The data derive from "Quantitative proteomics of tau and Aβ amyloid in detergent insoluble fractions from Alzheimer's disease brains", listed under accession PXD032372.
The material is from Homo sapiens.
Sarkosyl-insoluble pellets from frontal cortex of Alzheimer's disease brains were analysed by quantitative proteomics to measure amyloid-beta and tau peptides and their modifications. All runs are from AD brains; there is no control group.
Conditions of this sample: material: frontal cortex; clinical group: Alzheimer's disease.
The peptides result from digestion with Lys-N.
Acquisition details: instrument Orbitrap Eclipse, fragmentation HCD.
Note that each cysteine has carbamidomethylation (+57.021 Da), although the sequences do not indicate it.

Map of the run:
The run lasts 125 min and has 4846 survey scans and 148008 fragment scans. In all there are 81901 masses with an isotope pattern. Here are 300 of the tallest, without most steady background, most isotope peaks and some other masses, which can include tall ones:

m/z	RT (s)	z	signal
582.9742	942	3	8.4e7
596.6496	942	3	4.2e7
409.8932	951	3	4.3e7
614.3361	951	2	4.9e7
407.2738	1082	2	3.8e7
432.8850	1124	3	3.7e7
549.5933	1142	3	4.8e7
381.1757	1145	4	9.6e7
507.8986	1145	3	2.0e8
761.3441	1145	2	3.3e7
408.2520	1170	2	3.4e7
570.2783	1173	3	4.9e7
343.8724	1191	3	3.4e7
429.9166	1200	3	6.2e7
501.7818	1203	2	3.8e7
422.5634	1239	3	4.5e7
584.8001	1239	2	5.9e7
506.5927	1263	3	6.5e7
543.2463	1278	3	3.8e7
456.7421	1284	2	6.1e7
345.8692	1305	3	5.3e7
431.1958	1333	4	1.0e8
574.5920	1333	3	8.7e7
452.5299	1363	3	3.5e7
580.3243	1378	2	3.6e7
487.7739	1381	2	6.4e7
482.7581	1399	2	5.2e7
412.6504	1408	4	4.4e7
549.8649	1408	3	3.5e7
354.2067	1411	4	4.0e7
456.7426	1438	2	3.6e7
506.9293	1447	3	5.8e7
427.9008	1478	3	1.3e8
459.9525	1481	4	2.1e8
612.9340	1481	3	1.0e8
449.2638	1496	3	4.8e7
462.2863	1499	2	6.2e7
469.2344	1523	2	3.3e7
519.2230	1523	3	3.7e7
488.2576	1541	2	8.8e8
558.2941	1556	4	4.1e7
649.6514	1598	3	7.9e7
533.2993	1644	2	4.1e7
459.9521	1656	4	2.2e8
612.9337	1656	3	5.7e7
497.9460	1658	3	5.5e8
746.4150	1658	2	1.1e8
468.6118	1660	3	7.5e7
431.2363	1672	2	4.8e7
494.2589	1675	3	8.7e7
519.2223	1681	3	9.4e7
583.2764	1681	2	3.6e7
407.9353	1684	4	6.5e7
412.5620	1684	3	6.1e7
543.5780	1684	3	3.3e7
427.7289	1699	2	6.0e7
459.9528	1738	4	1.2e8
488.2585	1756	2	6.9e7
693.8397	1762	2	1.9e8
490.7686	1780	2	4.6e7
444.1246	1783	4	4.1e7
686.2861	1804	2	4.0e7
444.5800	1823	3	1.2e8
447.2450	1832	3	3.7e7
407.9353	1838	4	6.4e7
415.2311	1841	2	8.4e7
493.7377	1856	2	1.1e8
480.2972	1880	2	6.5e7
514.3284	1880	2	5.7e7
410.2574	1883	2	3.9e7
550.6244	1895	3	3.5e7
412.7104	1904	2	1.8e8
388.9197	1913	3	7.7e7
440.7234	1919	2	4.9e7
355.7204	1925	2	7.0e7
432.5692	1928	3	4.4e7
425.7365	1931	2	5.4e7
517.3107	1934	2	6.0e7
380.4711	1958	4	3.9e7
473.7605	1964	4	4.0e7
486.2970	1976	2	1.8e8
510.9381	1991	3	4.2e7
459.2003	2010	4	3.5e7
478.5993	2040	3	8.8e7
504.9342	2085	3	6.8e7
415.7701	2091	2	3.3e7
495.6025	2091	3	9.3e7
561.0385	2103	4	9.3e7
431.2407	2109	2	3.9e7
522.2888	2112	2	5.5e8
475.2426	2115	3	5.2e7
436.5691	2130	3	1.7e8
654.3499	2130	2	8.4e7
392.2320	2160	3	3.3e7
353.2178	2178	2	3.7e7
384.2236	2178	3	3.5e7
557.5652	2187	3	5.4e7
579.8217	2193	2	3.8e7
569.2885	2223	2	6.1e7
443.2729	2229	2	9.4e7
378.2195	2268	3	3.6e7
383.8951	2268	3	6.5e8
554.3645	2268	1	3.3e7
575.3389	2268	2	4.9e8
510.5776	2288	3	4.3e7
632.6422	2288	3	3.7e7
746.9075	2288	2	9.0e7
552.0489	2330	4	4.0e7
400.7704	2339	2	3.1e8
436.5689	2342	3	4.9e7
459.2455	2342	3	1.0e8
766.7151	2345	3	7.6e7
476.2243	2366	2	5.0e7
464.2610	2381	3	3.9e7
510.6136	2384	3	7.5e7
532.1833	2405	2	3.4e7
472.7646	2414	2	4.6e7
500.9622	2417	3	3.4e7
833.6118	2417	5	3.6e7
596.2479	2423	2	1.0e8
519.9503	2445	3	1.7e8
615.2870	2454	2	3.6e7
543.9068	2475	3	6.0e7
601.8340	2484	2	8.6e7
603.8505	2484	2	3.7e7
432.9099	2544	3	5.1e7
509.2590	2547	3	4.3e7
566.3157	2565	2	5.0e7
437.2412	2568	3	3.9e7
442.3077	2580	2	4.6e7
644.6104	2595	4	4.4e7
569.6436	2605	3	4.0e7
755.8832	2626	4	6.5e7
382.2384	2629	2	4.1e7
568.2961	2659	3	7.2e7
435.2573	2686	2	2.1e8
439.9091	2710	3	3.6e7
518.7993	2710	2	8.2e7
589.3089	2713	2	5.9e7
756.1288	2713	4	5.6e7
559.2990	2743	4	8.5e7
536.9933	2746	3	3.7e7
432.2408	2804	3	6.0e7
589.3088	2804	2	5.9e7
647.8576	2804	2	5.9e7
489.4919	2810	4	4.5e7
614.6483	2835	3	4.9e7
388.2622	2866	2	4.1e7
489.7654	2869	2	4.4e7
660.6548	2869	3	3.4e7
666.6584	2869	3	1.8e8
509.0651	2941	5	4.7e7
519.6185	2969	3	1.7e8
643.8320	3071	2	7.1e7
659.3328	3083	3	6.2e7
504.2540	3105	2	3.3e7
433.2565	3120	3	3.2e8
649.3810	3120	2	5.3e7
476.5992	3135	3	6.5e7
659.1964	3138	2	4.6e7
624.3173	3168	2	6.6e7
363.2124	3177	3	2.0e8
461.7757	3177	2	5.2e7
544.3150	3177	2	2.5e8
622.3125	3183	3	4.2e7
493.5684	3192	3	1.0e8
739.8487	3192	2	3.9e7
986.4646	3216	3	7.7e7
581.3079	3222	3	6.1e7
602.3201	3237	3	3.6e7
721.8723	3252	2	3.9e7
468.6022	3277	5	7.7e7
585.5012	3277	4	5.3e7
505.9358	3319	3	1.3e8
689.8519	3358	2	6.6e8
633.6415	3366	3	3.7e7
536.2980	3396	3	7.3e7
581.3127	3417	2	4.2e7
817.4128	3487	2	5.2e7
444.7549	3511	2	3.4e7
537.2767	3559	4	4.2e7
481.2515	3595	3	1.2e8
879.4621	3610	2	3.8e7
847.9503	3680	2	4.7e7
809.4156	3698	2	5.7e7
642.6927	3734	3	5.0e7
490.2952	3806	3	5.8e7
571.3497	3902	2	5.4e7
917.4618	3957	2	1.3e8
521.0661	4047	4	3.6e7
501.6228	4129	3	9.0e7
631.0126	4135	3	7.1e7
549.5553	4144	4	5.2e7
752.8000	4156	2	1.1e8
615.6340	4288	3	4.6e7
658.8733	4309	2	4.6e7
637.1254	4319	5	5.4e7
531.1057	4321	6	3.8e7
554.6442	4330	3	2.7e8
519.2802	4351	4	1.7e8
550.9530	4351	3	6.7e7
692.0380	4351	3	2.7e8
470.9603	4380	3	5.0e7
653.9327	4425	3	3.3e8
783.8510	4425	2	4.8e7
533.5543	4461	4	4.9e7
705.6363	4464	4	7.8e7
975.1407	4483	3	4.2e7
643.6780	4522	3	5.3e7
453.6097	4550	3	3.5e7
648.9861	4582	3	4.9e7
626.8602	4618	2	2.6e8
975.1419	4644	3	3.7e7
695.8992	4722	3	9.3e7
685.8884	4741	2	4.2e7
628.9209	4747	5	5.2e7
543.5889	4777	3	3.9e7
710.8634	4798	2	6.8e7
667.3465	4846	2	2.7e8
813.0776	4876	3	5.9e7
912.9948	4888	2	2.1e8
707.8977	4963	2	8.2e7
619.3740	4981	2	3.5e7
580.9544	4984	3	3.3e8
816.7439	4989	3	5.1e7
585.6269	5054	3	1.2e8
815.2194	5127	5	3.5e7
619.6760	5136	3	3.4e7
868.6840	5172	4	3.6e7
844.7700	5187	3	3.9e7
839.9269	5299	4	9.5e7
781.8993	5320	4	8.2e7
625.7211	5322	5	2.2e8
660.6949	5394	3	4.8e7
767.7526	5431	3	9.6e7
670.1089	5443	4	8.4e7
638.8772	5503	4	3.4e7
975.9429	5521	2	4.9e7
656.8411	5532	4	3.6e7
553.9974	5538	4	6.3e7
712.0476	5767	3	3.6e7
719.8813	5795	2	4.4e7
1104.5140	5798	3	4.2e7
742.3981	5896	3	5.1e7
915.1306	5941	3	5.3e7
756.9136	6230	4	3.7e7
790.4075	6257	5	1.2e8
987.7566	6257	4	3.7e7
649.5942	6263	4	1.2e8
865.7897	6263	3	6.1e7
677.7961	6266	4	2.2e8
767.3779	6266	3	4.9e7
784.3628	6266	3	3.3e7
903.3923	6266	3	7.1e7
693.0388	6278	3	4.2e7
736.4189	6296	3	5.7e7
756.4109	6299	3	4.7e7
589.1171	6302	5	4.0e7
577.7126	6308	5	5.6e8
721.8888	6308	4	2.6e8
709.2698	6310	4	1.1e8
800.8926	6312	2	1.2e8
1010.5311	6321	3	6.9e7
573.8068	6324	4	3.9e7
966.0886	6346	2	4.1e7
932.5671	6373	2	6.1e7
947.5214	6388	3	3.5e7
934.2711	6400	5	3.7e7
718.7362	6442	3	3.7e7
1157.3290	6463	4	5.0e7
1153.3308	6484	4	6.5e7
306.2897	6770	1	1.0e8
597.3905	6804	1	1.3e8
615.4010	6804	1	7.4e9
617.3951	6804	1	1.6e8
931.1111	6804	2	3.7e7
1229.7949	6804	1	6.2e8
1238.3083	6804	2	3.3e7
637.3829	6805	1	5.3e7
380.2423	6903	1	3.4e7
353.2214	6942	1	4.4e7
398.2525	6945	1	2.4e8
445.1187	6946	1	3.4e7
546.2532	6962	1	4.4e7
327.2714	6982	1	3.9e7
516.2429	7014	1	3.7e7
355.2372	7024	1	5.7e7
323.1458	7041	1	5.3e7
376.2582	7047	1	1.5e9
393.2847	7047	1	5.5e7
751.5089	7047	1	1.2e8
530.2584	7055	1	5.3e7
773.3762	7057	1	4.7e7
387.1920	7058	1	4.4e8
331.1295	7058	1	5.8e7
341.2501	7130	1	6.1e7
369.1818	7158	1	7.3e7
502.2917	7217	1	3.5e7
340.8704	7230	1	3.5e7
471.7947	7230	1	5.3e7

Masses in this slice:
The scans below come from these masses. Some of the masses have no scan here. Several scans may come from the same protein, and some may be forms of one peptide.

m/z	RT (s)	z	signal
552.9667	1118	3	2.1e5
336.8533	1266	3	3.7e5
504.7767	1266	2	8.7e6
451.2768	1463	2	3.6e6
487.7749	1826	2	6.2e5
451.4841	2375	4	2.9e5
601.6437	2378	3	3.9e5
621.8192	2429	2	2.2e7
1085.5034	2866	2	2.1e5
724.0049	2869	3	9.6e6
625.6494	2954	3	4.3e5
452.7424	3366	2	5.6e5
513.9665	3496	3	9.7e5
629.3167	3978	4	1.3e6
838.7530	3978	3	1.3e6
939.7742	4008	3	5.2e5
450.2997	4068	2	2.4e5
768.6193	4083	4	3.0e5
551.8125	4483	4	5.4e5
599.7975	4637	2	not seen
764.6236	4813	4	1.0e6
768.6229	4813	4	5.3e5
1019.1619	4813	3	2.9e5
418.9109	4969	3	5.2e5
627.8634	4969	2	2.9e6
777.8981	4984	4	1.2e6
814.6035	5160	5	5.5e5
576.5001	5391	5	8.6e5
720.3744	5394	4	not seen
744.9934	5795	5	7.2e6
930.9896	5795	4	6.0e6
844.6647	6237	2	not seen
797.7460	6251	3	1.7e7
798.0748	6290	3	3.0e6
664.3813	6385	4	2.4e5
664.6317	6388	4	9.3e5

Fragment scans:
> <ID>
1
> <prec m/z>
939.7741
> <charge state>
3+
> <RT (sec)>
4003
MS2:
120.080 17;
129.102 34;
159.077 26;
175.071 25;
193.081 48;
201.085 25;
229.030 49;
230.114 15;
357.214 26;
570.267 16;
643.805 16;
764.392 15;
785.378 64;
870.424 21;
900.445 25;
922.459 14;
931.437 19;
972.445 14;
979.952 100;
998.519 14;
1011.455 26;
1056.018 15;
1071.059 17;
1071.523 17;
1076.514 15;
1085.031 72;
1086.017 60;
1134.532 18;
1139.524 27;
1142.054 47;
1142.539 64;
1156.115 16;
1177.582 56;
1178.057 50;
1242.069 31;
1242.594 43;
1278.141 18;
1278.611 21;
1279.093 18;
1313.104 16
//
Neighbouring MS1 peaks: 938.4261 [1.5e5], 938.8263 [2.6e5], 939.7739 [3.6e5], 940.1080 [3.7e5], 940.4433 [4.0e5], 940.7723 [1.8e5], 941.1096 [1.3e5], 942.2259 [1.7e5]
Putative peptide: KDIPNENEAQFQIRDCPLNAEAASS, probability 90%
Protein: AP-1 complex subunit beta-1 (AP1B1, Q10567)
Explained peaks: {"imm(F)": 120.080, "int(AS)": 159.077, "y2-H2O": 175.071, "y2": 193.081, "int(EA)": 201.085, "int(AAS)": 230.114, "b3": 357.214, "b10++": 570.267, "b11++": 643.805, "b16++": 979.952, "b9": 1011.455, "b18-NH3++": 1076.514, "b18++": 1085.031, "b10": 1139.524, "b19++": 1142.054, "b20++": 1177.582, "b21++": 1242.069, "y23-H2O++": 1278.611, "y23-NH3++": 1279.093, "b23++": 1313.104}

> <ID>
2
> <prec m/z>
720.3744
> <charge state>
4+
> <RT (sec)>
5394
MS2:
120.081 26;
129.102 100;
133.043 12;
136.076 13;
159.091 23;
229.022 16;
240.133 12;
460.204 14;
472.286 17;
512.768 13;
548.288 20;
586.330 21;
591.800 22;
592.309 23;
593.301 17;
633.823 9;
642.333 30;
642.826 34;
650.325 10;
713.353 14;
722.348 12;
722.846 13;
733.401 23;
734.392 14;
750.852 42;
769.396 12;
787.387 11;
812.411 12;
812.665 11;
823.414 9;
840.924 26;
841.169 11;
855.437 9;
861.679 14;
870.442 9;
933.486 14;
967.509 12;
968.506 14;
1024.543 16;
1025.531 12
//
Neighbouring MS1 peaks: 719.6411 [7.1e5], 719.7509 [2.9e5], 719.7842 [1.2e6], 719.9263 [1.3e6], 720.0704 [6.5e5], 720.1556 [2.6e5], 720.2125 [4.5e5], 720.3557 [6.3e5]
Putative peptide: KLLFGHSTEGDILELVDGHFDTKIGH, probability 60%
Protein: Enolase-phosphatase E1 (ENOPH1, Q9UHY7), if the peptide is right
Explained peaks: {"imm(F)": 120.081, "b11++": 593.301, "b18+++": 642.333, "y17++": 933.486}

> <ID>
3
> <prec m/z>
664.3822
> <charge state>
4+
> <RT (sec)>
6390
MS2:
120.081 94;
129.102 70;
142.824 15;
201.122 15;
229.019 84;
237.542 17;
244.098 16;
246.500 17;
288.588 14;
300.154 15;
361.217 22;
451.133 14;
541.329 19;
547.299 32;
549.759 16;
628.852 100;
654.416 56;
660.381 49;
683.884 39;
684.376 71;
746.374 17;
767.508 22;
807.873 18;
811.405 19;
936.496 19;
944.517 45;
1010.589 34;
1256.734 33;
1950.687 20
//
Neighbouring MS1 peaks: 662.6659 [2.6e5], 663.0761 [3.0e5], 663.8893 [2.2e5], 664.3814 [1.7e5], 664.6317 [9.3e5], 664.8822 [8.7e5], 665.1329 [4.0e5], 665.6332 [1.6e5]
Putative peptide: KLIDALIENFLQPSKNGLIWRSV, probability 90%
Protein: Glucose 1,6-bisphosphate synthase (PGM2L1, Q6PCE3)
Explained peaks: {"imm(F)": 120.081, "int(IDA)": 300.154, "y3": 361.217, "b5": 541.329, "y4": 547.299, "y11++": 628.852, "b6": 654.416, "y5": 660.381, "y12-H2O++": 683.884, "y12-NH3++": 684.376, "b7": 767.508, "y8": 944.517, "b9": 1010.589, "y11": 1256.734}

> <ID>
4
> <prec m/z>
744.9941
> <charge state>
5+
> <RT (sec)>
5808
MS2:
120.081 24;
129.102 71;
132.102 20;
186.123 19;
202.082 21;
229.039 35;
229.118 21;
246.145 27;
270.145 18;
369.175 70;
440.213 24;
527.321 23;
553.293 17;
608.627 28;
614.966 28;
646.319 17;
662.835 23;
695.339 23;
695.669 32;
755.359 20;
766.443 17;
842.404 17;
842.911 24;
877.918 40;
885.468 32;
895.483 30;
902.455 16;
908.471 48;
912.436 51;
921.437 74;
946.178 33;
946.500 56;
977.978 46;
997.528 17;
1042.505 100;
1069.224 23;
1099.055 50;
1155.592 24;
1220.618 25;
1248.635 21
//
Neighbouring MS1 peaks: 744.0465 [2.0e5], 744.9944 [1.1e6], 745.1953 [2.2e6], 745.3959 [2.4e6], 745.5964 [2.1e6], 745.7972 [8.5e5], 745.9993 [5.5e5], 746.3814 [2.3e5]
Putative peptide: KWNTEDKVSHVSTGGGASLELLEGKVLPGVDALSNI, probability 90%
Protein: Phosphoglycerate kinase 1 (PGK1, P00558)
Explained peaks: {"y1": 132.102, "int(GK)": 186.123, "int(SN)": 202.082, "y2-NH3": 229.118, "y2": 246.145, "int(PGVD)": 369.175, "int(PGVDA)": 440.213, "b11++": 662.835, "b20+++": 695.339, "b20+++ isotope": 695.669, "b16++": 842.404, "b16++ isotope": 842.911, "b17++": 877.918, "y9": 885.468, "b7": 902.455, "b26+++": 908.471, "b18-H2O++": 912.436, "b18++": 921.437, "b27+++": 946.178, "b19++": 977.978, "b29+++": 997.528, "b20++": 1042.505, "b21++": 1099.055, "b22++": 1155.592, "b24++": 1248.635}

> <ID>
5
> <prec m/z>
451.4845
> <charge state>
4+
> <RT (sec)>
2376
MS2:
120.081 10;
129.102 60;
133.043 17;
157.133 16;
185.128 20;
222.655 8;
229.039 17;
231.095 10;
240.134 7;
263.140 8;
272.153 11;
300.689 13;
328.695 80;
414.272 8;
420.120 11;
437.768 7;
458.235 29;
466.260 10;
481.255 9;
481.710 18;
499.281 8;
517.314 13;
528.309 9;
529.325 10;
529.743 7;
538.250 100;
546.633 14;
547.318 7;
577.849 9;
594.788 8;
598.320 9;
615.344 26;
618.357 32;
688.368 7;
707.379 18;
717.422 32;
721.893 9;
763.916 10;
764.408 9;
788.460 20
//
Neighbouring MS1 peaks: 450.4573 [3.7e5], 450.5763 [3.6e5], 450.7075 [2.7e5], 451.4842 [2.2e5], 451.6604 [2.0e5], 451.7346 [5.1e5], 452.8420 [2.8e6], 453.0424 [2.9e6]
Putative peptide: KVSVNSLCSGDPDRRL, probability 90%
Protein: Copine-4 (CPNE4, Q96A23)
Explained peaks: {"imm(C(cam))": 133.043, "y3++": 222.655, "y5++": 328.695, "b4": 414.272, "int(CSGD)": 420.120, "y8++": 458.235, "b5": 528.309, "y9++": 538.250, "y10++": 594.788, "b6-NH3": 598.320, "b6": 615.344}

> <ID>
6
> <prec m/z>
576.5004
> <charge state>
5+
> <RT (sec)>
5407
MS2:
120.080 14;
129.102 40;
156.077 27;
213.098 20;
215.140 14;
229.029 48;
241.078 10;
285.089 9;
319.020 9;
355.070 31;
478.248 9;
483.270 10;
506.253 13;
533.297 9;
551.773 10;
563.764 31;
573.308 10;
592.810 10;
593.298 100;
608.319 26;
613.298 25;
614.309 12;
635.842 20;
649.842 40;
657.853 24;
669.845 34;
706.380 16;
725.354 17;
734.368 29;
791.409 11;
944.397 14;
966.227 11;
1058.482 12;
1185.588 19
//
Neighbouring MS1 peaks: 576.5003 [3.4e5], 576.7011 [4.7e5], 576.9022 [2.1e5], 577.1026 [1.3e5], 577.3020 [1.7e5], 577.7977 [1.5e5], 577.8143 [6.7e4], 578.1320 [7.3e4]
Putative peptide: KLLFGHSTEGDILELVDGHFDTKIGH, probability 90%
Protein: Enolase-phosphatase E1 (ENOPH1, Q9UHY7)
Explained peaks: {"imm(F)": 120.080, "y1": 156.077, "y2": 213.098, "y9++": 506.253, "y10++": 563.764, "b11++": 593.298, "y11++": 613.298, "b12++": 649.842, "y12++": 669.845, "b13++": 706.380, "y13-H2O++": 725.354, "y13++": 734.368, "b11": 1185.588}

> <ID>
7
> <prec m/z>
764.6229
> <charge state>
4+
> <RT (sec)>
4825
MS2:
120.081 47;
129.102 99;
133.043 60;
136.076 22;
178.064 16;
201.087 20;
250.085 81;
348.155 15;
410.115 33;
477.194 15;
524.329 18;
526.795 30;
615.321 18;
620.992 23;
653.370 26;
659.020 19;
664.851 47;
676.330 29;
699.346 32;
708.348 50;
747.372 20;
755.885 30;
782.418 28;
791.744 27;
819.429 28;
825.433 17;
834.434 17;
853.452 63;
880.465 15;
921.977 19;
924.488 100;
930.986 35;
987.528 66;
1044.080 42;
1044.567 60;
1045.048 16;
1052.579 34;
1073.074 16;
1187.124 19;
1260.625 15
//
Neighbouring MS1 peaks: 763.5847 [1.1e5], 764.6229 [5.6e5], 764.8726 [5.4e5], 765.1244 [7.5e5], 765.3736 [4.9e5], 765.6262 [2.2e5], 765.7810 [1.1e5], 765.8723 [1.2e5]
Putative peptide: KALMDEVVKATSRGCITIIGGGDTATCCA, probability 90%
Protein: Phosphoglycerate kinase 1 (PGK1, P00558)
Explained peaks: {"imm(C(cam))": 133.043, "y2": 250.085, "y3": 410.115, "b17+++": 620.992, "b23+++": 791.744, "b24+++": 825.433, "b16++": 880.465, "b17-H2O++": 921.977, "b17++": 930.986, "b18++": 987.528, "b19++": 1044.080, "b23++": 1187.124}

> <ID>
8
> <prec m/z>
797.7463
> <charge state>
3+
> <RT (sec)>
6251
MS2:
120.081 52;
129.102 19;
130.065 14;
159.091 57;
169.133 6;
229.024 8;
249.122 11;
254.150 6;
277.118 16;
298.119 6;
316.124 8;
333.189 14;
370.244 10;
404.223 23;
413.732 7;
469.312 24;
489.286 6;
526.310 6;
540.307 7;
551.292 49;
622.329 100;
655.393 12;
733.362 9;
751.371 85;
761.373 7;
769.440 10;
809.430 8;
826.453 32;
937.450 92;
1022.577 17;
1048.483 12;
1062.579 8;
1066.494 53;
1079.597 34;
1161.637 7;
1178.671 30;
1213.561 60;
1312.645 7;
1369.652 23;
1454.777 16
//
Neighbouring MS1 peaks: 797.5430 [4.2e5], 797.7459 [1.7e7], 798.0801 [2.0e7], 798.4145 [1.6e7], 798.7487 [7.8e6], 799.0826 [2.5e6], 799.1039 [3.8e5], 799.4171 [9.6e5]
Putative peptide: KQIVWNGPVGVFEWEAFARGT, probability 99%
Protein: Phosphoglycerate kinase 1 (PGK1, P00558)
Explained peaks: {"b2-H2O++": 120.081, "imm(W)": 159.091, "int(FE-CO)": 249.122, "int(GPV)": 254.150, "int(FE)": 277.118, "y3": 333.189, "b3": 370.244, "y4": 404.223, "b7++": 413.732, "b4": 469.312, "b10++": 540.307, "y5": 551.292, "y6": 622.329, "b5": 655.393, "y7-H2O": 733.362, "y7": 751.371, "b6": 769.440, "b7-NH3": 809.430, "b7": 826.453, "y8": 937.450, "b9": 1022.577, "y9-H2O": 1048.483, "b10-NH3": 1062.579, "y9": 1066.494, "b10": 1079.597, "b11-NH3": 1161.637, "b11": 1178.671, "y10": 1213.561, "y12": 1369.652, "b13": 1454.777}

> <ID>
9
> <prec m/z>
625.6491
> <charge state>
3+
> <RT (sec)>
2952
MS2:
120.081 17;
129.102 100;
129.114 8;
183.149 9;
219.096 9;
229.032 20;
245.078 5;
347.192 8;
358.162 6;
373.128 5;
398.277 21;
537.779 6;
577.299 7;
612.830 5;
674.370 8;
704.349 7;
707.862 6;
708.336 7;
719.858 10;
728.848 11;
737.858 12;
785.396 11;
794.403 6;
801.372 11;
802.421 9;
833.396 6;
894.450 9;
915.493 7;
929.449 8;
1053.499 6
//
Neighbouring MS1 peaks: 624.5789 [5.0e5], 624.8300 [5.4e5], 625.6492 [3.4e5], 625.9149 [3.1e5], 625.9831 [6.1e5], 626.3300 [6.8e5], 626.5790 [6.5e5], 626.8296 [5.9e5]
Putative peptide: KSAAENAEKIEDELKAE, probability 85%; KTAAENAEKVEDELKAE, probability 5%
More than one peptide fits the precursor and some of the fragments.
Protein: Isoform 4 of Leucine-rich repeat flightless-interacting protein 1 (LRRFIP1, Q32MZ4-4)
Explained peaks (first sequence): {"y2": 219.096, "y3": 347.192, "y9++": 537.779, "b11-H2O++": 577.299, "y6": 704.349, "b13++": 708.336, "b8": 801.372, "y7": 833.396, "y8-NH3": 929.449}

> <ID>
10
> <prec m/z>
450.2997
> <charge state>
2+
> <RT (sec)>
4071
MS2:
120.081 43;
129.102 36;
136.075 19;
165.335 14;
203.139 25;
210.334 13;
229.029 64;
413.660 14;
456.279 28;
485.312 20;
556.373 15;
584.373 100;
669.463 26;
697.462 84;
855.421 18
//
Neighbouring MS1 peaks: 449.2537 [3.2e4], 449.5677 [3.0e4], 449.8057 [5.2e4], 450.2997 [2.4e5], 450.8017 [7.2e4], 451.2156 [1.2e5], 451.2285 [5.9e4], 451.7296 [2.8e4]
Putative peptide: KLTAAVLLA, probability 65%; KLDKVLAL, probability 20%
More than one peptide fits the precursor and some of the fragments.
Protein: Glucose 1,6-bisphosphate synthase (PGM2L1, Q6PCE3), if the peptide is right
Explained peaks (first sequence): {"y2": 203.139, "b5": 485.312, "b6": 584.373, "a7": 669.463, "b7": 697.462}

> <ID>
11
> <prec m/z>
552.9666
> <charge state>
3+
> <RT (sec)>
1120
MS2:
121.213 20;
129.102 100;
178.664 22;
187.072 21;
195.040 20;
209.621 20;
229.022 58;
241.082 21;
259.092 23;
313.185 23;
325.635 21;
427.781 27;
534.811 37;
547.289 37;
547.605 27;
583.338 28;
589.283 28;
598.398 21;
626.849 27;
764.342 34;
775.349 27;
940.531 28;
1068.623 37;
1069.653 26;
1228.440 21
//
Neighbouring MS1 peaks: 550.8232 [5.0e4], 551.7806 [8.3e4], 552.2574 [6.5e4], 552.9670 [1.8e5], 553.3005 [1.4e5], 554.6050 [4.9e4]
Putative peptide: KKRIQEVGEPSKEE, probability 90%
Protein: Translocation protein SEC62 (SEC62, Q99442)
Explained peaks: {"b2++": 129.102, "int(GE)": 187.072, "y2-H2O": 259.092, "int(PSK)": 313.185, "b9++": 534.811, "prec-NH3+++": 547.289, "b10++": 583.338, "y5": 589.283, "b11++": 626.849, "y7": 775.349, "b9": 1068.623}

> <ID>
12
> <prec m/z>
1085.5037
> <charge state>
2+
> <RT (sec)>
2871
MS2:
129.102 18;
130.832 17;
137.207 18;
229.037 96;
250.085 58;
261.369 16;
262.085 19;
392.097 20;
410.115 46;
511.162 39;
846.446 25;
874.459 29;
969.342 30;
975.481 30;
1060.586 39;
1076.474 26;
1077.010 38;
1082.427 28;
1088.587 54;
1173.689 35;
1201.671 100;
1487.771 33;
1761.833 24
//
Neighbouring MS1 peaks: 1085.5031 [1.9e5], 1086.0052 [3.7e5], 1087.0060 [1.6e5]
Putative peptide: KATSRGCITIIGGGDTATCCA, probability 90%
Protein: Phosphoglycerate kinase 1 (PGK1, P00558)
Explained peaks: {"y2": 250.085, "int(TC)": 262.085, "y3": 410.115, "y4": 511.162, "b8": 874.459, "y10": 969.342, "a10": 1060.586, "prec-NH3++": 1077.010, "y11": 1082.427, "b10": 1088.587, "b11": 1201.671, "b15": 1487.771}

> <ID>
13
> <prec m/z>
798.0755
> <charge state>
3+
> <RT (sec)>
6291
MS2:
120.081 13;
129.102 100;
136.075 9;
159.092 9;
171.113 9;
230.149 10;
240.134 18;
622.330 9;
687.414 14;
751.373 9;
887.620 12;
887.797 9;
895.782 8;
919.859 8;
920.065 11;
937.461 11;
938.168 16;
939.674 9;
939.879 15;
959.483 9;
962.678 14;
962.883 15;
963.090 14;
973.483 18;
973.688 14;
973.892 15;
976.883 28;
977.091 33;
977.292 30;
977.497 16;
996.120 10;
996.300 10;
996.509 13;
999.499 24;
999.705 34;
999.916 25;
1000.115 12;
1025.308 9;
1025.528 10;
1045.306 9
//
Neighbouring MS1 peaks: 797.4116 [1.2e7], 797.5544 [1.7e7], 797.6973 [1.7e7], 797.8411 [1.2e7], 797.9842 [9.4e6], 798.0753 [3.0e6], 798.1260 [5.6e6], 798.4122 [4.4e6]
Compared with scan 8, this peptide measures about 0.99 Da heavier. Shared peaks include scan 8's y6, y7 and y8.
Putative peptide: KQIVWN[Deamidated]GPVGVFEWEAFARGT, probability 55%
Protein: Phosphoglycerate kinase 1 (PGK1, P00558), if the peptide is right
Explained peaks: {"b2-H2O++": 120.081, "imm(W)": 159.092, "b2-NH3": 240.134, "y6": 622.330, "y7": 751.373, "y8": 937.461}

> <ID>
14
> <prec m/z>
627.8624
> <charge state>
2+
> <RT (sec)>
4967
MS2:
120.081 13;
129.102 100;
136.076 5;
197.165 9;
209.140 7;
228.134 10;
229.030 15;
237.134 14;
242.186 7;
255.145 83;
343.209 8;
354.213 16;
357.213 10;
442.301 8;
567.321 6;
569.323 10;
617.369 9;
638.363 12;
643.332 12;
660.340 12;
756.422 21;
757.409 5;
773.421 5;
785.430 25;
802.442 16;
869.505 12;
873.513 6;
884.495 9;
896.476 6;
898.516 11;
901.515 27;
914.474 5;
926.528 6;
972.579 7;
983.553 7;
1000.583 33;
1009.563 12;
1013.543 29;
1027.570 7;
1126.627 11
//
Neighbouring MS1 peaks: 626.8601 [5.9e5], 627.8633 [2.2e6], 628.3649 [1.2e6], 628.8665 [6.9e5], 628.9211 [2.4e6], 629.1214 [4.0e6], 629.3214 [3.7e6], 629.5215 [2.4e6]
Putative peptide: KLDLFANVVHV, probability 99%
Protein: Isocitrate dehydrogenase [NAD] subunit beta, mitochondrial (IDH3B, O43837)
Explained peaks: {"imm(F)": 120.081, "y2-H2O": 237.134, "b2": 242.186, "y2": 255.145, "y3": 354.213, "b3": 357.213, "y5": 567.321, "b10++": 569.323, "b5": 617.369, "y6": 638.363, "y7": 785.430, "b7": 802.442, "a8": 873.513, "b8-NH3": 884.495, "y8": 898.516, "b8": 901.515, "b9-NH3": 983.553, "b9": 1000.583, "y9": 1013.543, "y10": 1126.627}

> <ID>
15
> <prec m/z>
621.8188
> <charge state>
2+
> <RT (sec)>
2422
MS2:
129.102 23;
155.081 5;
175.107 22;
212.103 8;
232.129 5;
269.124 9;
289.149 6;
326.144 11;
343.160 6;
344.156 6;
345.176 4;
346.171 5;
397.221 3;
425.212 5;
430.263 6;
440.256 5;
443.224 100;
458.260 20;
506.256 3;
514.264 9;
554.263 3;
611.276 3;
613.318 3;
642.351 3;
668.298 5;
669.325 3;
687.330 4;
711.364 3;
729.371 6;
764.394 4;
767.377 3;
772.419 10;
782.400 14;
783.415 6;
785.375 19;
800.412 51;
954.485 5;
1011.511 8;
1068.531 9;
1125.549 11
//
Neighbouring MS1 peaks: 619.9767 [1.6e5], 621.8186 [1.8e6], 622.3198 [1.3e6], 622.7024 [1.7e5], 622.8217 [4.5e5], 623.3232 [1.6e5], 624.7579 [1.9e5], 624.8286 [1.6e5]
Putative peptide: KSELPSSAPGGGGV, probability 99%
Protein: FXYD domain-containing ion transport regulator 7 (FXYD7, P58549)
Explained peaks: {"int(PG)": 155.081, "y2": 175.107, "int(PGG)": 212.103, "y3": 232.129, "int(PGGG)": 269.124, "y4": 289.149, "int(PGGGG)": 326.144, "int(PSSA)": 343.160, "b3": 345.176, "y5": 346.171, "a4": 430.263, "y6": 443.224, "b4": 458.260, "b11++": 506.256, "y7": 514.264, "b6": 642.351, "b7-H2O": 711.364, "b7": 729.371, "a8": 772.419, "b8-H2O": 782.400, "y10": 785.375, "b8": 800.412, "b10": 954.485, "b11": 1011.511, "b12": 1068.531, "b13": 1125.549}

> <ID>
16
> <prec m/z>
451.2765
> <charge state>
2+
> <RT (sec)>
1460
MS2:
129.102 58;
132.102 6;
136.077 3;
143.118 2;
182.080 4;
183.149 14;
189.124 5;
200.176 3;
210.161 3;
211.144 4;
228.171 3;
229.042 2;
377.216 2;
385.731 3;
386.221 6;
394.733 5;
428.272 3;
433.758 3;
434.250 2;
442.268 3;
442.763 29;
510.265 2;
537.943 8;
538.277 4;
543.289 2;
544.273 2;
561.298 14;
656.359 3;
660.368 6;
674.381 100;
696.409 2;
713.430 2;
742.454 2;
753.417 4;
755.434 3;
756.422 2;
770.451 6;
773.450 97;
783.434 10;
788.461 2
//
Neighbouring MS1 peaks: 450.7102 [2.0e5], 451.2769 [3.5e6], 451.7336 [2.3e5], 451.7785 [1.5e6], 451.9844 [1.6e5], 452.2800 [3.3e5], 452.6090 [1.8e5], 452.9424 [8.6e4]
Putative peptide: KVLRESGL, probability 99%
Protein: Flavin reductase (NADPH) (BLVRB, P30043)
Explained peaks: {"y1": 132.102, "y2": 189.124, "a2": 200.176, "b2-H2O": 210.161, "b2-NH3": 211.144, "b2": 228.171, "b7-NH3++": 377.216, "b7++": 385.731, "prec-H2O++": 442.268, "prec-NH3++": 442.763, "y5-H2O": 543.289, "y5-NH3": 544.273, "y5": 561.298, "y6": 674.381, "b6-NH3": 696.409, "b6": 713.430, "a7": 742.454, "b7-NH3": 753.417, "y7-H2O": 755.434, "y7-NH3": 756.422, "b7": 770.451, "y7": 773.450}

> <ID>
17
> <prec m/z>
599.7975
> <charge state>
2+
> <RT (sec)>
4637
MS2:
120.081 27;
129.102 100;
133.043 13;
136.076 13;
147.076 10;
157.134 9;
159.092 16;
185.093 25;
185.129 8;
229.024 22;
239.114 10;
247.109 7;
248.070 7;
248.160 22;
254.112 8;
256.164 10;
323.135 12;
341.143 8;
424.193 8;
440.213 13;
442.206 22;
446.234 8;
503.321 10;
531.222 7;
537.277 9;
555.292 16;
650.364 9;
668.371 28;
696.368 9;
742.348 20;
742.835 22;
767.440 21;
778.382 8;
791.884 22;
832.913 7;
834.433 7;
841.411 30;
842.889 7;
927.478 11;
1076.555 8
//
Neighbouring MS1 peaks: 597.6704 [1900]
Putative peptide: [Acetyl]-AASCVLLHTGQ, probability 99%
Protein: Aldo-keto reductase family 1 member A1 (AKR1A1, P14550)
Explained peaks: {"imm(C(cam))": 133.043, "y1": 147.076, "b2": 185.093, "b3-H2O": 254.112, "y4-H2O": 424.193, "y4": 442.206, "b5": 531.222, "y5-H2O": 537.277, "y5": 555.292, "y6-H2O": 650.364, "y6": 668.371, "y7": 767.440, "y8": 927.478}

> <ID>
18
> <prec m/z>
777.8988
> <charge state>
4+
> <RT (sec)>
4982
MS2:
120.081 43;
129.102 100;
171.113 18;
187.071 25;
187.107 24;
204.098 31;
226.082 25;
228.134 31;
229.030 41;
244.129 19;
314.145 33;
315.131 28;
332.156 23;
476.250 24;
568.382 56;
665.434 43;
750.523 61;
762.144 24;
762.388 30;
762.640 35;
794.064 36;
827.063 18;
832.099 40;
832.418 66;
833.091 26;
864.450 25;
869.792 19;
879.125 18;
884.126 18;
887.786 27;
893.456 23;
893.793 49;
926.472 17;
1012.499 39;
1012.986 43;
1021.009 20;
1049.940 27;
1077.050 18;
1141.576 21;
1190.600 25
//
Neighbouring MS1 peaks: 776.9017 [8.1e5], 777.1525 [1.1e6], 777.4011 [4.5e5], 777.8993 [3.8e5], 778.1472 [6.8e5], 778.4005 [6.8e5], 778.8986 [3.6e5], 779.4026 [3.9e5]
Putative peptide: KAFEPATGRVIATFTCSGEKEVNLAVQNA, probability 90%
Protein: 4-trimethylaminobutyraldehyde dehydrogenase (ALDH9A1, P49189)
Explained peaks: {"imm(F)": 120.081, "y2-NH3": 187.071, "y2": 204.098, "y3-H2O": 314.145, "y3-NH3": 315.131, "y3": 332.156, "b4": 476.250, "b22+++": 794.064, "b25+++": 893.456, "b25+++ isotope": 893.793, "b26+++": 926.472, "b19++": 1012.499, "b22++": 1190.600}

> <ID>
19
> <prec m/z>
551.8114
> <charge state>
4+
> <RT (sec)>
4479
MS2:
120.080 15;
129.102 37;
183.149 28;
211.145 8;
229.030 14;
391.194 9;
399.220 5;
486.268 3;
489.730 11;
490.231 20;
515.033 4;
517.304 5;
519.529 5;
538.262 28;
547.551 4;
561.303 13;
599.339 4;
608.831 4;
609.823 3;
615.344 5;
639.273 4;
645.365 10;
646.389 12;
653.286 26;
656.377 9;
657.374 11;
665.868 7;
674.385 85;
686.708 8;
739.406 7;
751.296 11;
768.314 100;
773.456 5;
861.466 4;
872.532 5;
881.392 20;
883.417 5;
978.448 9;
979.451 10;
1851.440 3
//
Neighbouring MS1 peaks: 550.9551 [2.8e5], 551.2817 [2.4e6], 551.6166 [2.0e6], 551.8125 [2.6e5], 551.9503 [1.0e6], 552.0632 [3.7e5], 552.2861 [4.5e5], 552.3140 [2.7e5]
Putative peptide: KEILDKFTEEVVKQTQRI, probability 90%
Protein: 4-trimethylaminobutyraldehyde dehydrogenase (ALDH9A1, P49189)
Explained peaks: {"imm(F)": 120.080, "y4": 517.304, "prec-NH3++++": 547.551, "b5": 599.339, "y10++": 615.344, "y5": 645.365, "y11++": 665.868, "y12++": 739.406, "y6": 773.456, "y7": 872.532}
Looks chimeric with: KFVEGLPINDFSRE [z=3] - y3 391.194, y4 538.262, b5 561.303, y5 653.286, b6 674.385

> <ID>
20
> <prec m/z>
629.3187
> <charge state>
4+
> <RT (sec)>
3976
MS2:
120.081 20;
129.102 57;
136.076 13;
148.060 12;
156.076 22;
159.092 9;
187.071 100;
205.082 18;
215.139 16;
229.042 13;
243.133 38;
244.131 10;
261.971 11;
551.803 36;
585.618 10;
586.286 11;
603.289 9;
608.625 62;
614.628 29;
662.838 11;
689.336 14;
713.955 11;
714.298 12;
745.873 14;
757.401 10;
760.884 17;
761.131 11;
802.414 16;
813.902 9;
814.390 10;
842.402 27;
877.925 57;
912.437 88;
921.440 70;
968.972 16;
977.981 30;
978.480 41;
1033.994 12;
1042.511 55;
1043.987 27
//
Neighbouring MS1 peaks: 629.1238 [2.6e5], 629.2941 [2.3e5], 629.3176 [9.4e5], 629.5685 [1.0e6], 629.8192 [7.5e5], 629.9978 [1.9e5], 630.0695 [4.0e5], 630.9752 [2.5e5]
Compared with scan 4, this peptide measures about 1206.69 Da lighter. Shared peaks include scan 4's b11++, b16++, b17++, b18++, b19++ and b20++.
Putative peptide: KWNTEDKVSHVSTGGGASLELLEG, probability 90%
Protein: Phosphoglycerate kinase 1 (PGK1, P00558) (or a close relative)
Explained peaks: {"imm(W)": 159.092, "y2-H2O": 187.071, "y2": 205.082, "int(LE-CO)": 215.139, "int(LE)": 243.133, "int(DK)": 244.131, "b17+++": 585.618, "b18+++": 614.628, "b11++": 662.838, "b15++": 813.902, "b16++": 842.402, "b17++": 877.925, "b18-H2O++": 912.437, "b18++": 921.440, "b19-H2O++": 968.972, "b19++": 977.981, "b19++ isotope": 978.480, "b20-NH3++": 1033.994, "b20++": 1042.511}

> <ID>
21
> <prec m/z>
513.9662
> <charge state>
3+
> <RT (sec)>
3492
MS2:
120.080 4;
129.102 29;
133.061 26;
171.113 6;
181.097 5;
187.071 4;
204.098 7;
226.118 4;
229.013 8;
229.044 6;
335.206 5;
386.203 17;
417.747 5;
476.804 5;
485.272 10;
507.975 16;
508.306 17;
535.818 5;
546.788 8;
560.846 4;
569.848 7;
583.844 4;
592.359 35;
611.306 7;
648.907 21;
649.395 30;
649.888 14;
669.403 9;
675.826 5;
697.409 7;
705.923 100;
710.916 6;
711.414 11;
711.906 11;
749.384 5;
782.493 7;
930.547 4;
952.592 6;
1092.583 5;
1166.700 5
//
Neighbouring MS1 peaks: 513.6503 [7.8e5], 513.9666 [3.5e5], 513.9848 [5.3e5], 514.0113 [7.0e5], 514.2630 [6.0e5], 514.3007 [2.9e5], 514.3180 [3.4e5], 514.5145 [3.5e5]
Putative peptide: KREAALILGVSPTAN, probability 90%
Protein: Mitochondrial import inner membrane translocase subunit TIM14 (DNAJC19, Q96DA6)
Explained peaks: {"y1": 133.061, "y2-NH3": 187.071, "y2": 204.098, "b6++": 335.206, "b9++": 476.804, "b11-H2O++": 560.846, "b11++": 569.848, "b6": 669.403, "b7": 782.493, "b9": 952.592}

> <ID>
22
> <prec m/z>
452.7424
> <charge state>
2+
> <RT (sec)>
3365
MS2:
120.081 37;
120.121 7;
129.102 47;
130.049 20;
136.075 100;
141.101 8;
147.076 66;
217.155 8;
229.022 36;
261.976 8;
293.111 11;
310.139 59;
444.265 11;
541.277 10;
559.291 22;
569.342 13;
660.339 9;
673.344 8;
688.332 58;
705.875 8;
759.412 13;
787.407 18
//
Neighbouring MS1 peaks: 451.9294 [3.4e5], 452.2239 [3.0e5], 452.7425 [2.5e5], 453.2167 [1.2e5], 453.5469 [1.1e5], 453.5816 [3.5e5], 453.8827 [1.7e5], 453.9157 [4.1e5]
Putative peptide: KALMDEVV, probability 99%
Protein: Phosphoglycerate kinase 1 (PGK1, P00558)
Explained peaks: {"y2": 217.155, "b4": 444.265, "b5-H2O": 541.277, "b5": 559.291, "a6": 660.339, "b6": 688.332, "a7": 759.412, "b7": 787.407}

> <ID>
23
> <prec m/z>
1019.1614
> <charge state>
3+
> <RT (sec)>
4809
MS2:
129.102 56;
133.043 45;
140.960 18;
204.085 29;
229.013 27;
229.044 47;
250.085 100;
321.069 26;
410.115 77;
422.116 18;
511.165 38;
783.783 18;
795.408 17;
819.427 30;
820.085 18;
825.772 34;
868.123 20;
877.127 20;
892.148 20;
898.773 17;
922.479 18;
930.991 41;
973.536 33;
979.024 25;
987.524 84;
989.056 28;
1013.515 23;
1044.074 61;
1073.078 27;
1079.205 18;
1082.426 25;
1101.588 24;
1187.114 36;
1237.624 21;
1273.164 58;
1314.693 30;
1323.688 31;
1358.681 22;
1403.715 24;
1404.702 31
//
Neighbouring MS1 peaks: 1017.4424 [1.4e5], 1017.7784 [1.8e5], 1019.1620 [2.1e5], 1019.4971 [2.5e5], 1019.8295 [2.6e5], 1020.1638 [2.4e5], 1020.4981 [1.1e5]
The same neutral mass as scan 7, in a different charge state and at about the same time. The peaks in common include scan 7's b17++, b18++, b19++, b23++, y2 and y3.
Putative peptide: KALMDEVVKATSRGCITIIGGGDTATCCA, probability 90%
Protein: Phosphoglycerate kinase 1 (PGK1, P00558)
Explained peaks: {"imm(C(cam))": 133.043, "y2": 250.085, "int(CC)": 321.069, "y3": 410.115, "int(TCC)": 422.116, "y4": 511.165, "b17-NH3++": 922.479, "b17++": 930.991, "b18-NH3++": 979.024, "b18++": 987.524, "b19++": 1044.074, "y11": 1082.426, "b23++": 1187.114, "b24++": 1237.624, "b25++": 1273.164, "b26-H2O++": 1314.693, "b26++": 1323.688, "b27++": 1403.715}

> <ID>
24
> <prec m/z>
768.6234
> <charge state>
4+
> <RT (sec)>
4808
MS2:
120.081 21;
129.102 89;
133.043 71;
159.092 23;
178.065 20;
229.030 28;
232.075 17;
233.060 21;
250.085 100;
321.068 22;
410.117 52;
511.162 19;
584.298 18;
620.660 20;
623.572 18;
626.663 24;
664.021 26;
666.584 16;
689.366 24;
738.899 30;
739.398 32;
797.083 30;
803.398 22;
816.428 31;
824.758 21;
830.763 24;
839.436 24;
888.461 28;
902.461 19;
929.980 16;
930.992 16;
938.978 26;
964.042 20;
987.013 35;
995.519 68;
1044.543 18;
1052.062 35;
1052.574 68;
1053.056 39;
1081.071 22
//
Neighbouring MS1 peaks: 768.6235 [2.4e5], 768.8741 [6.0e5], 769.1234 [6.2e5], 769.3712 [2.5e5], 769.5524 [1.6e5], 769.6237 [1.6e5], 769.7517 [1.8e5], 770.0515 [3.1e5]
Against scan 7, this peptide measures about 16.00 Da heavier. Shared peaks include scan 7's y2 and y3. Shifted by that mass, divided by the ion's charge: scan 7's b16++ to 888.461, b17++ to 938.978, b18++ to 995.519, b19++ to 1052.062, b23+++ to 797.083.
Putative peptide: KALM[Oxidation]DEVVKATSRGCITIIGGGDTATCCA, probability 90%
Protein: Phosphoglycerate kinase 1 (PGK1, P00558)
Explained peaks: {"imm(C(cam))": 133.043, "y2-H2O": 232.075, "y2": 250.085, "y3": 410.117, "y4": 511.162, "b18+++": 664.021, "b7-CH4SO": 739.398, "b23+++": 797.083, "b7": 803.398, "b24+++": 830.763, "b16++": 888.461, "b8": 902.461, "b17-H2O++": 929.980, "b17++": 938.978, "b18-NH3++": 987.013, "b18++": 995.519, "b19++": 1052.062}

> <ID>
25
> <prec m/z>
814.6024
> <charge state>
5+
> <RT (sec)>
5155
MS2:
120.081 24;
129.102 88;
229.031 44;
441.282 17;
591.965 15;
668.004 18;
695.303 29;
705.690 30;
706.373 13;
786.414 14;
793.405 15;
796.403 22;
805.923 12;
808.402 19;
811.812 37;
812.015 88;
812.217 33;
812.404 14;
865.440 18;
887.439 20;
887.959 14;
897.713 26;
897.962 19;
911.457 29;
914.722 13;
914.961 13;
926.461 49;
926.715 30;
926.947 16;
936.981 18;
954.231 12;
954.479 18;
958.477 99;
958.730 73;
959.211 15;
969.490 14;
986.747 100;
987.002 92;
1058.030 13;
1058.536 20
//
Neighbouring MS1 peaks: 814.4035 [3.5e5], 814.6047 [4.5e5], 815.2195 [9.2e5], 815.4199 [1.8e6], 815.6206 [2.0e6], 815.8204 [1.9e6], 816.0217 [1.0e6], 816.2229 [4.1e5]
Putative peptide: KAAAVPVEFQEHHLSEVQNMASEEKLEQVLSSMKEN picked at isotope +2, probability 55%
Protein: Isocitrate dehydrogenase [NAD] subunit beta, mitochondrial (IDH3B, O43837), if the peptide is right
Explained peaks: {"imm(F)": 120.081, "b5": 441.282, "b16+++": 591.965, "y6": 695.303, "b19+++": 705.690, "y7": 808.402, "b16++": 887.439, "y16++": 911.457, "b17++": 936.981, "b19++": 1058.030, "b19++ isotope": 1058.536}

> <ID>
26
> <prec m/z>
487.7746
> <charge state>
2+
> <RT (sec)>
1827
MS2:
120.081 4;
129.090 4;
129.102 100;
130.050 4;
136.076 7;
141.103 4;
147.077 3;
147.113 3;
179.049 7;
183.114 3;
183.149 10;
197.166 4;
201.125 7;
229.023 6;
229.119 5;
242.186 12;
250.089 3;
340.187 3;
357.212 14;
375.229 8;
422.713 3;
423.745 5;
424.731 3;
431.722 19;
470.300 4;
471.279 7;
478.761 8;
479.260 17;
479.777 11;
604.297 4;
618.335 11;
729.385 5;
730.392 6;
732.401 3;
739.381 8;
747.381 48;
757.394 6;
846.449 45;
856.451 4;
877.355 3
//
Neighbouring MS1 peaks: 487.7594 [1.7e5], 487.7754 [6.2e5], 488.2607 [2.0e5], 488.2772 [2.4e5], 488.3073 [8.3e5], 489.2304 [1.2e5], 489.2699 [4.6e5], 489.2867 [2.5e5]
Putative peptide: KVELRVAC, probability 98%
Protein: Copine-4 (CPNE4, Q96A23)
Explained peaks: {"y1": 179.049, "y2": 250.089, "b3-NH3": 340.187, "b3": 357.212, "b4": 470.300, "prec-NH3++": 479.260, "y5": 618.335, "y6-H2O": 729.385, "y6": 747.381, "y7": 846.449}

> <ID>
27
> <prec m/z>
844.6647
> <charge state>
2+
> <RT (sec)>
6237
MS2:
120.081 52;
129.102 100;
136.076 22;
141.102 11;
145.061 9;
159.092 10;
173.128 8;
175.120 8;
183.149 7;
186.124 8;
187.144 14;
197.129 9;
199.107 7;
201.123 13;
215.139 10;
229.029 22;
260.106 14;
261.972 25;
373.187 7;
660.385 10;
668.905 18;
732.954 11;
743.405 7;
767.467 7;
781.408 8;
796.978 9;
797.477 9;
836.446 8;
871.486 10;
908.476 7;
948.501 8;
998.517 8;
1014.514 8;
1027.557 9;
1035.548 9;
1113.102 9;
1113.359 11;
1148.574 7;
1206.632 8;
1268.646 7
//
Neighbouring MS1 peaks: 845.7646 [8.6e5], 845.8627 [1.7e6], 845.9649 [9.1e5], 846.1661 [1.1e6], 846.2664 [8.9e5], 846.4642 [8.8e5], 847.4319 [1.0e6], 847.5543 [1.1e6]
Putative peptide: unidentified

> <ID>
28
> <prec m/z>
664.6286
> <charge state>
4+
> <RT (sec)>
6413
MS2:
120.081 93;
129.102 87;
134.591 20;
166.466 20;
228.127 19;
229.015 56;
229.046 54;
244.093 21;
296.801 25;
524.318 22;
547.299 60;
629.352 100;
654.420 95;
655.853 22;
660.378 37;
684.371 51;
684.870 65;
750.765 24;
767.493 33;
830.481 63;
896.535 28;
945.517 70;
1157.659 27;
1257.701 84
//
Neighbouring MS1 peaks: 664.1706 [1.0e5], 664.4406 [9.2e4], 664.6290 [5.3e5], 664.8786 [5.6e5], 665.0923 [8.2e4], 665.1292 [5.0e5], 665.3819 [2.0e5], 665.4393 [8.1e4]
Compared with scan 3, the neutral mass is about 0.99 Da heavier. Shared peaks include scan 3's b6, b7, y4 and y5. Moved by the same mass, divided by the ion's charge: scan 3's y8 to 945.517, y11 to 1257.701, y11++ to 629.352.
Putative peptide: KLIDALIENFLQPSKN[Deamidated]GLIWRSV, probability 90%
Protein: Glucose 1,6-bisphosphate synthase (PGM2L1, Q6PCE3)
Explained peaks: {"imm(F)": 120.081, "int(EN)": 244.093, "y4": 547.299, "y11++": 629.352, "b6": 654.420, "y5": 660.378, "y12-H2O++": 684.371, "y12-NH3++": 684.870, "b7": 767.493, "y7": 830.481, "b8": 896.535, "y8": 945.517, "b10": 1157.659, "y11": 1257.701}

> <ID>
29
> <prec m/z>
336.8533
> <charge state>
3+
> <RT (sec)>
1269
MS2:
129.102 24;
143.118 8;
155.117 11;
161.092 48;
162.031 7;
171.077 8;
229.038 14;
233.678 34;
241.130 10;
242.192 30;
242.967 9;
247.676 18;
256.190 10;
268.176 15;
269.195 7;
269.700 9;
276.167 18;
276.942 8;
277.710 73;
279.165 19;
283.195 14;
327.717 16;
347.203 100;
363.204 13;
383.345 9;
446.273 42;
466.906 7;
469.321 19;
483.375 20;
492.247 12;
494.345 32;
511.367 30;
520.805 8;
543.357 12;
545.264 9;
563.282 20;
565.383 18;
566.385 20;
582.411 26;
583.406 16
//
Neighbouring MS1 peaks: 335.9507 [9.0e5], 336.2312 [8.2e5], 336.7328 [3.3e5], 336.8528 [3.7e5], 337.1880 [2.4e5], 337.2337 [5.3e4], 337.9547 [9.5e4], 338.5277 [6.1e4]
Putative peptide: KYAEAVTRA, probability 99%
Protein: Phosphoglycerate kinase 1 (PGK1, P00558)
Explained peaks: {"y3": 347.203, "b3": 363.204, "y4": 446.273, "b4": 492.247, "b5-H2O": 545.264, "b5": 563.282}

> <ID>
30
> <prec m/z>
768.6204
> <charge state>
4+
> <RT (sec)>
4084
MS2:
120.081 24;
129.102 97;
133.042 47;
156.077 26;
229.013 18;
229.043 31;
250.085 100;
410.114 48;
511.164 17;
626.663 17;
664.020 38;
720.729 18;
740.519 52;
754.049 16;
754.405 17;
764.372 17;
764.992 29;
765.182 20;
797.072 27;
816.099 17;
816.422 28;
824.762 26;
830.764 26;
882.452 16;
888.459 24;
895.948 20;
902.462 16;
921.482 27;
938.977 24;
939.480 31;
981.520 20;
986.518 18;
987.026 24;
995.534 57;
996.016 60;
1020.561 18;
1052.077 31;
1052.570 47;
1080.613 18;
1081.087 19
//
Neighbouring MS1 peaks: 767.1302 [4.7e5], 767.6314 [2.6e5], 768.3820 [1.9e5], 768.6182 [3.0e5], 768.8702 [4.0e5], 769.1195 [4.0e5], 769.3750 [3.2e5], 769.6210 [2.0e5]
Same precursor as scan 24, but 12 min earlier. The peaks in common include scan 24's b18++, b18+++, b19++, b23+++, b24+++, y2, y3 and y4.
Putative peptide: KALM[Oxidation]DEVVKATSRGCITIIGGGDTATCCA, probability 90%
Protein: Phosphoglycerate kinase 1 (PGK1, P00558)
Explained peaks: {"imm(C(cam))": 133.042, "y2": 250.085, "y3": 410.114, "y4": 511.164, "b18+++": 664.020, "b20+++": 720.729, "prec-NH3++++": 764.372, "b23+++": 797.072, "b24+++": 830.764, "b16++": 888.459, "b8": 902.462, "b17++": 938.977, "b17++ isotope": 939.480, "b18-H2O++": 986.518, "b18-NH3++": 987.026, "b18++": 995.534, "b19++": 1052.077, "b19++ isotope": 1052.570}

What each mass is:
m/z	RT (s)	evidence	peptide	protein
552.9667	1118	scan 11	KKRIQEVGEPSKEE	SEC62
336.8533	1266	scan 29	KYAEAVTRA	PGK1
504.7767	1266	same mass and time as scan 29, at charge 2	KYAEAVTRA	PGK1
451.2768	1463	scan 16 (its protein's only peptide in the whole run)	KVLRESGL	BLVRB (rests on one peptide)
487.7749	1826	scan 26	KVELRVAC	CPNE4
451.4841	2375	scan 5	KVSVNSLCSGDPDRRL	CPNE4
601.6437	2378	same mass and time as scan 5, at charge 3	KVSVNSLCSGDPDRRL	CPNE4
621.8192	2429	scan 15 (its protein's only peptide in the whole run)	KSELPSSAPGGGGV	FXYD7 (rests on one peptide)
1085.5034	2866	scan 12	KATSRGCITIIGGGDTATCCA	PGK1
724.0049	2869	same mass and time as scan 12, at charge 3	KATSRGCITIIGGGDTATCCA	PGK1
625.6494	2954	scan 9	KSAAENAEKIEDELKAE	LRRFIP1
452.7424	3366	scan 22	KALMDEVV	PGK1
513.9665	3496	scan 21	KREAALILGVSPTAN	DNAJC19
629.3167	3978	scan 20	KWNTEDKVSHVSTGGGASLELLEG	PGK1 (or a close relative)
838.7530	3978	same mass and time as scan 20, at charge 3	KWNTEDKVSHVSTGGGASLELLEG	PGK1 (or a close relative)
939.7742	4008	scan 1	KDIPNENEAQFQIRDCPLNAEAASS	AP1B1
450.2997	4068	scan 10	KLTAAVLLA (uncertain)	PGM2L1, if the peptide is right
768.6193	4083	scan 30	KALM[Oxidation]DEVVKATSRGCITIIGGGDTATCCA	PGK1
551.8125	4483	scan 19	KEILDKFTEEVVKQTQRI	ALDH9A1
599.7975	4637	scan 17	[Acetyl]-AASCVLLHTGQ	AKR1A1
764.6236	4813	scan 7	KALMDEVVKATSRGCITIIGGGDTATCCA	PGK1
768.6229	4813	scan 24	KALM[Oxidation]DEVVKATSRGCITIIGGGDTATCCA	PGK1
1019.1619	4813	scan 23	KALMDEVVKATSRGCITIIGGGDTATCCA	PGK1
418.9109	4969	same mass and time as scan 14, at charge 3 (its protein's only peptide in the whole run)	KLDLFANVVHV	IDH3B (rests on one peptide)
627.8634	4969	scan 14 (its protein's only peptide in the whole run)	KLDLFANVVHV	IDH3B (rests on one peptide)
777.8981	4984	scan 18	KAFEPATGRVIATFTCSGEKEVNLAVQNA	ALDH9A1
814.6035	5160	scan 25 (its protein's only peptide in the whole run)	KAAAVPVEFQEHHLSEVQNMASEEKLEQVLSSMKEN picked at isotope +2 (uncertain)	IDH3B, if the peptide is right (rests on one peptide)
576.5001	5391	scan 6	KLLFGHSTEGDILELVDGHFDTKIGH	ENOPH1
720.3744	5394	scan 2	KLLFGHSTEGDILELVDGHFDTKIGH (uncertain)	ENOPH1, if the peptide is right
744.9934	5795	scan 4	KWNTEDKVSHVSTGGGASLELLEGKVLPGVDALSNI	PGK1
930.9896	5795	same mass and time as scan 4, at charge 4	KWNTEDKVSHVSTGGGASLELLEGKVLPGVDALSNI	PGK1
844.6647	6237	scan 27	no label	-
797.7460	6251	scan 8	KQIVWNGPVGVFEWEAFARGT	PGK1
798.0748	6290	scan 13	KQIVWN[Deamidated]GPVGVFEWEAFARGT (uncertain)	PGK1, if the peptide is right
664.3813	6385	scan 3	KLIDALIENFLQPSKNGLIWRSV	PGM2L1
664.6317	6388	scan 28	KLIDALIENFLQPSKN[Deamidated]GLIWRSV	PGM2L1

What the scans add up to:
- Scans 4, 7, 8, 12, 20, 22, 23, 24, 29 and 30: 7 peptides of Phosphoglycerate kinase 1 (PGK1, P00558). These scans cover residues 323-417 of its 417 residues. 1 of the peptides could also come from a close relative. Scan 13 may belong here too.
- Scans 5 and 26: 2 peptides of Copine-4 (CPNE4, Q96A23). These scans cover residues 25-32 and 211-226 of its 557 residues.
- Scans 18 and 19: 2 peptides of 4-trimethylaminobutyraldehyde dehydrogenase (ALDH9A1, P49189). These scans cover residues 30-58 and 298-315 of its 494 residues.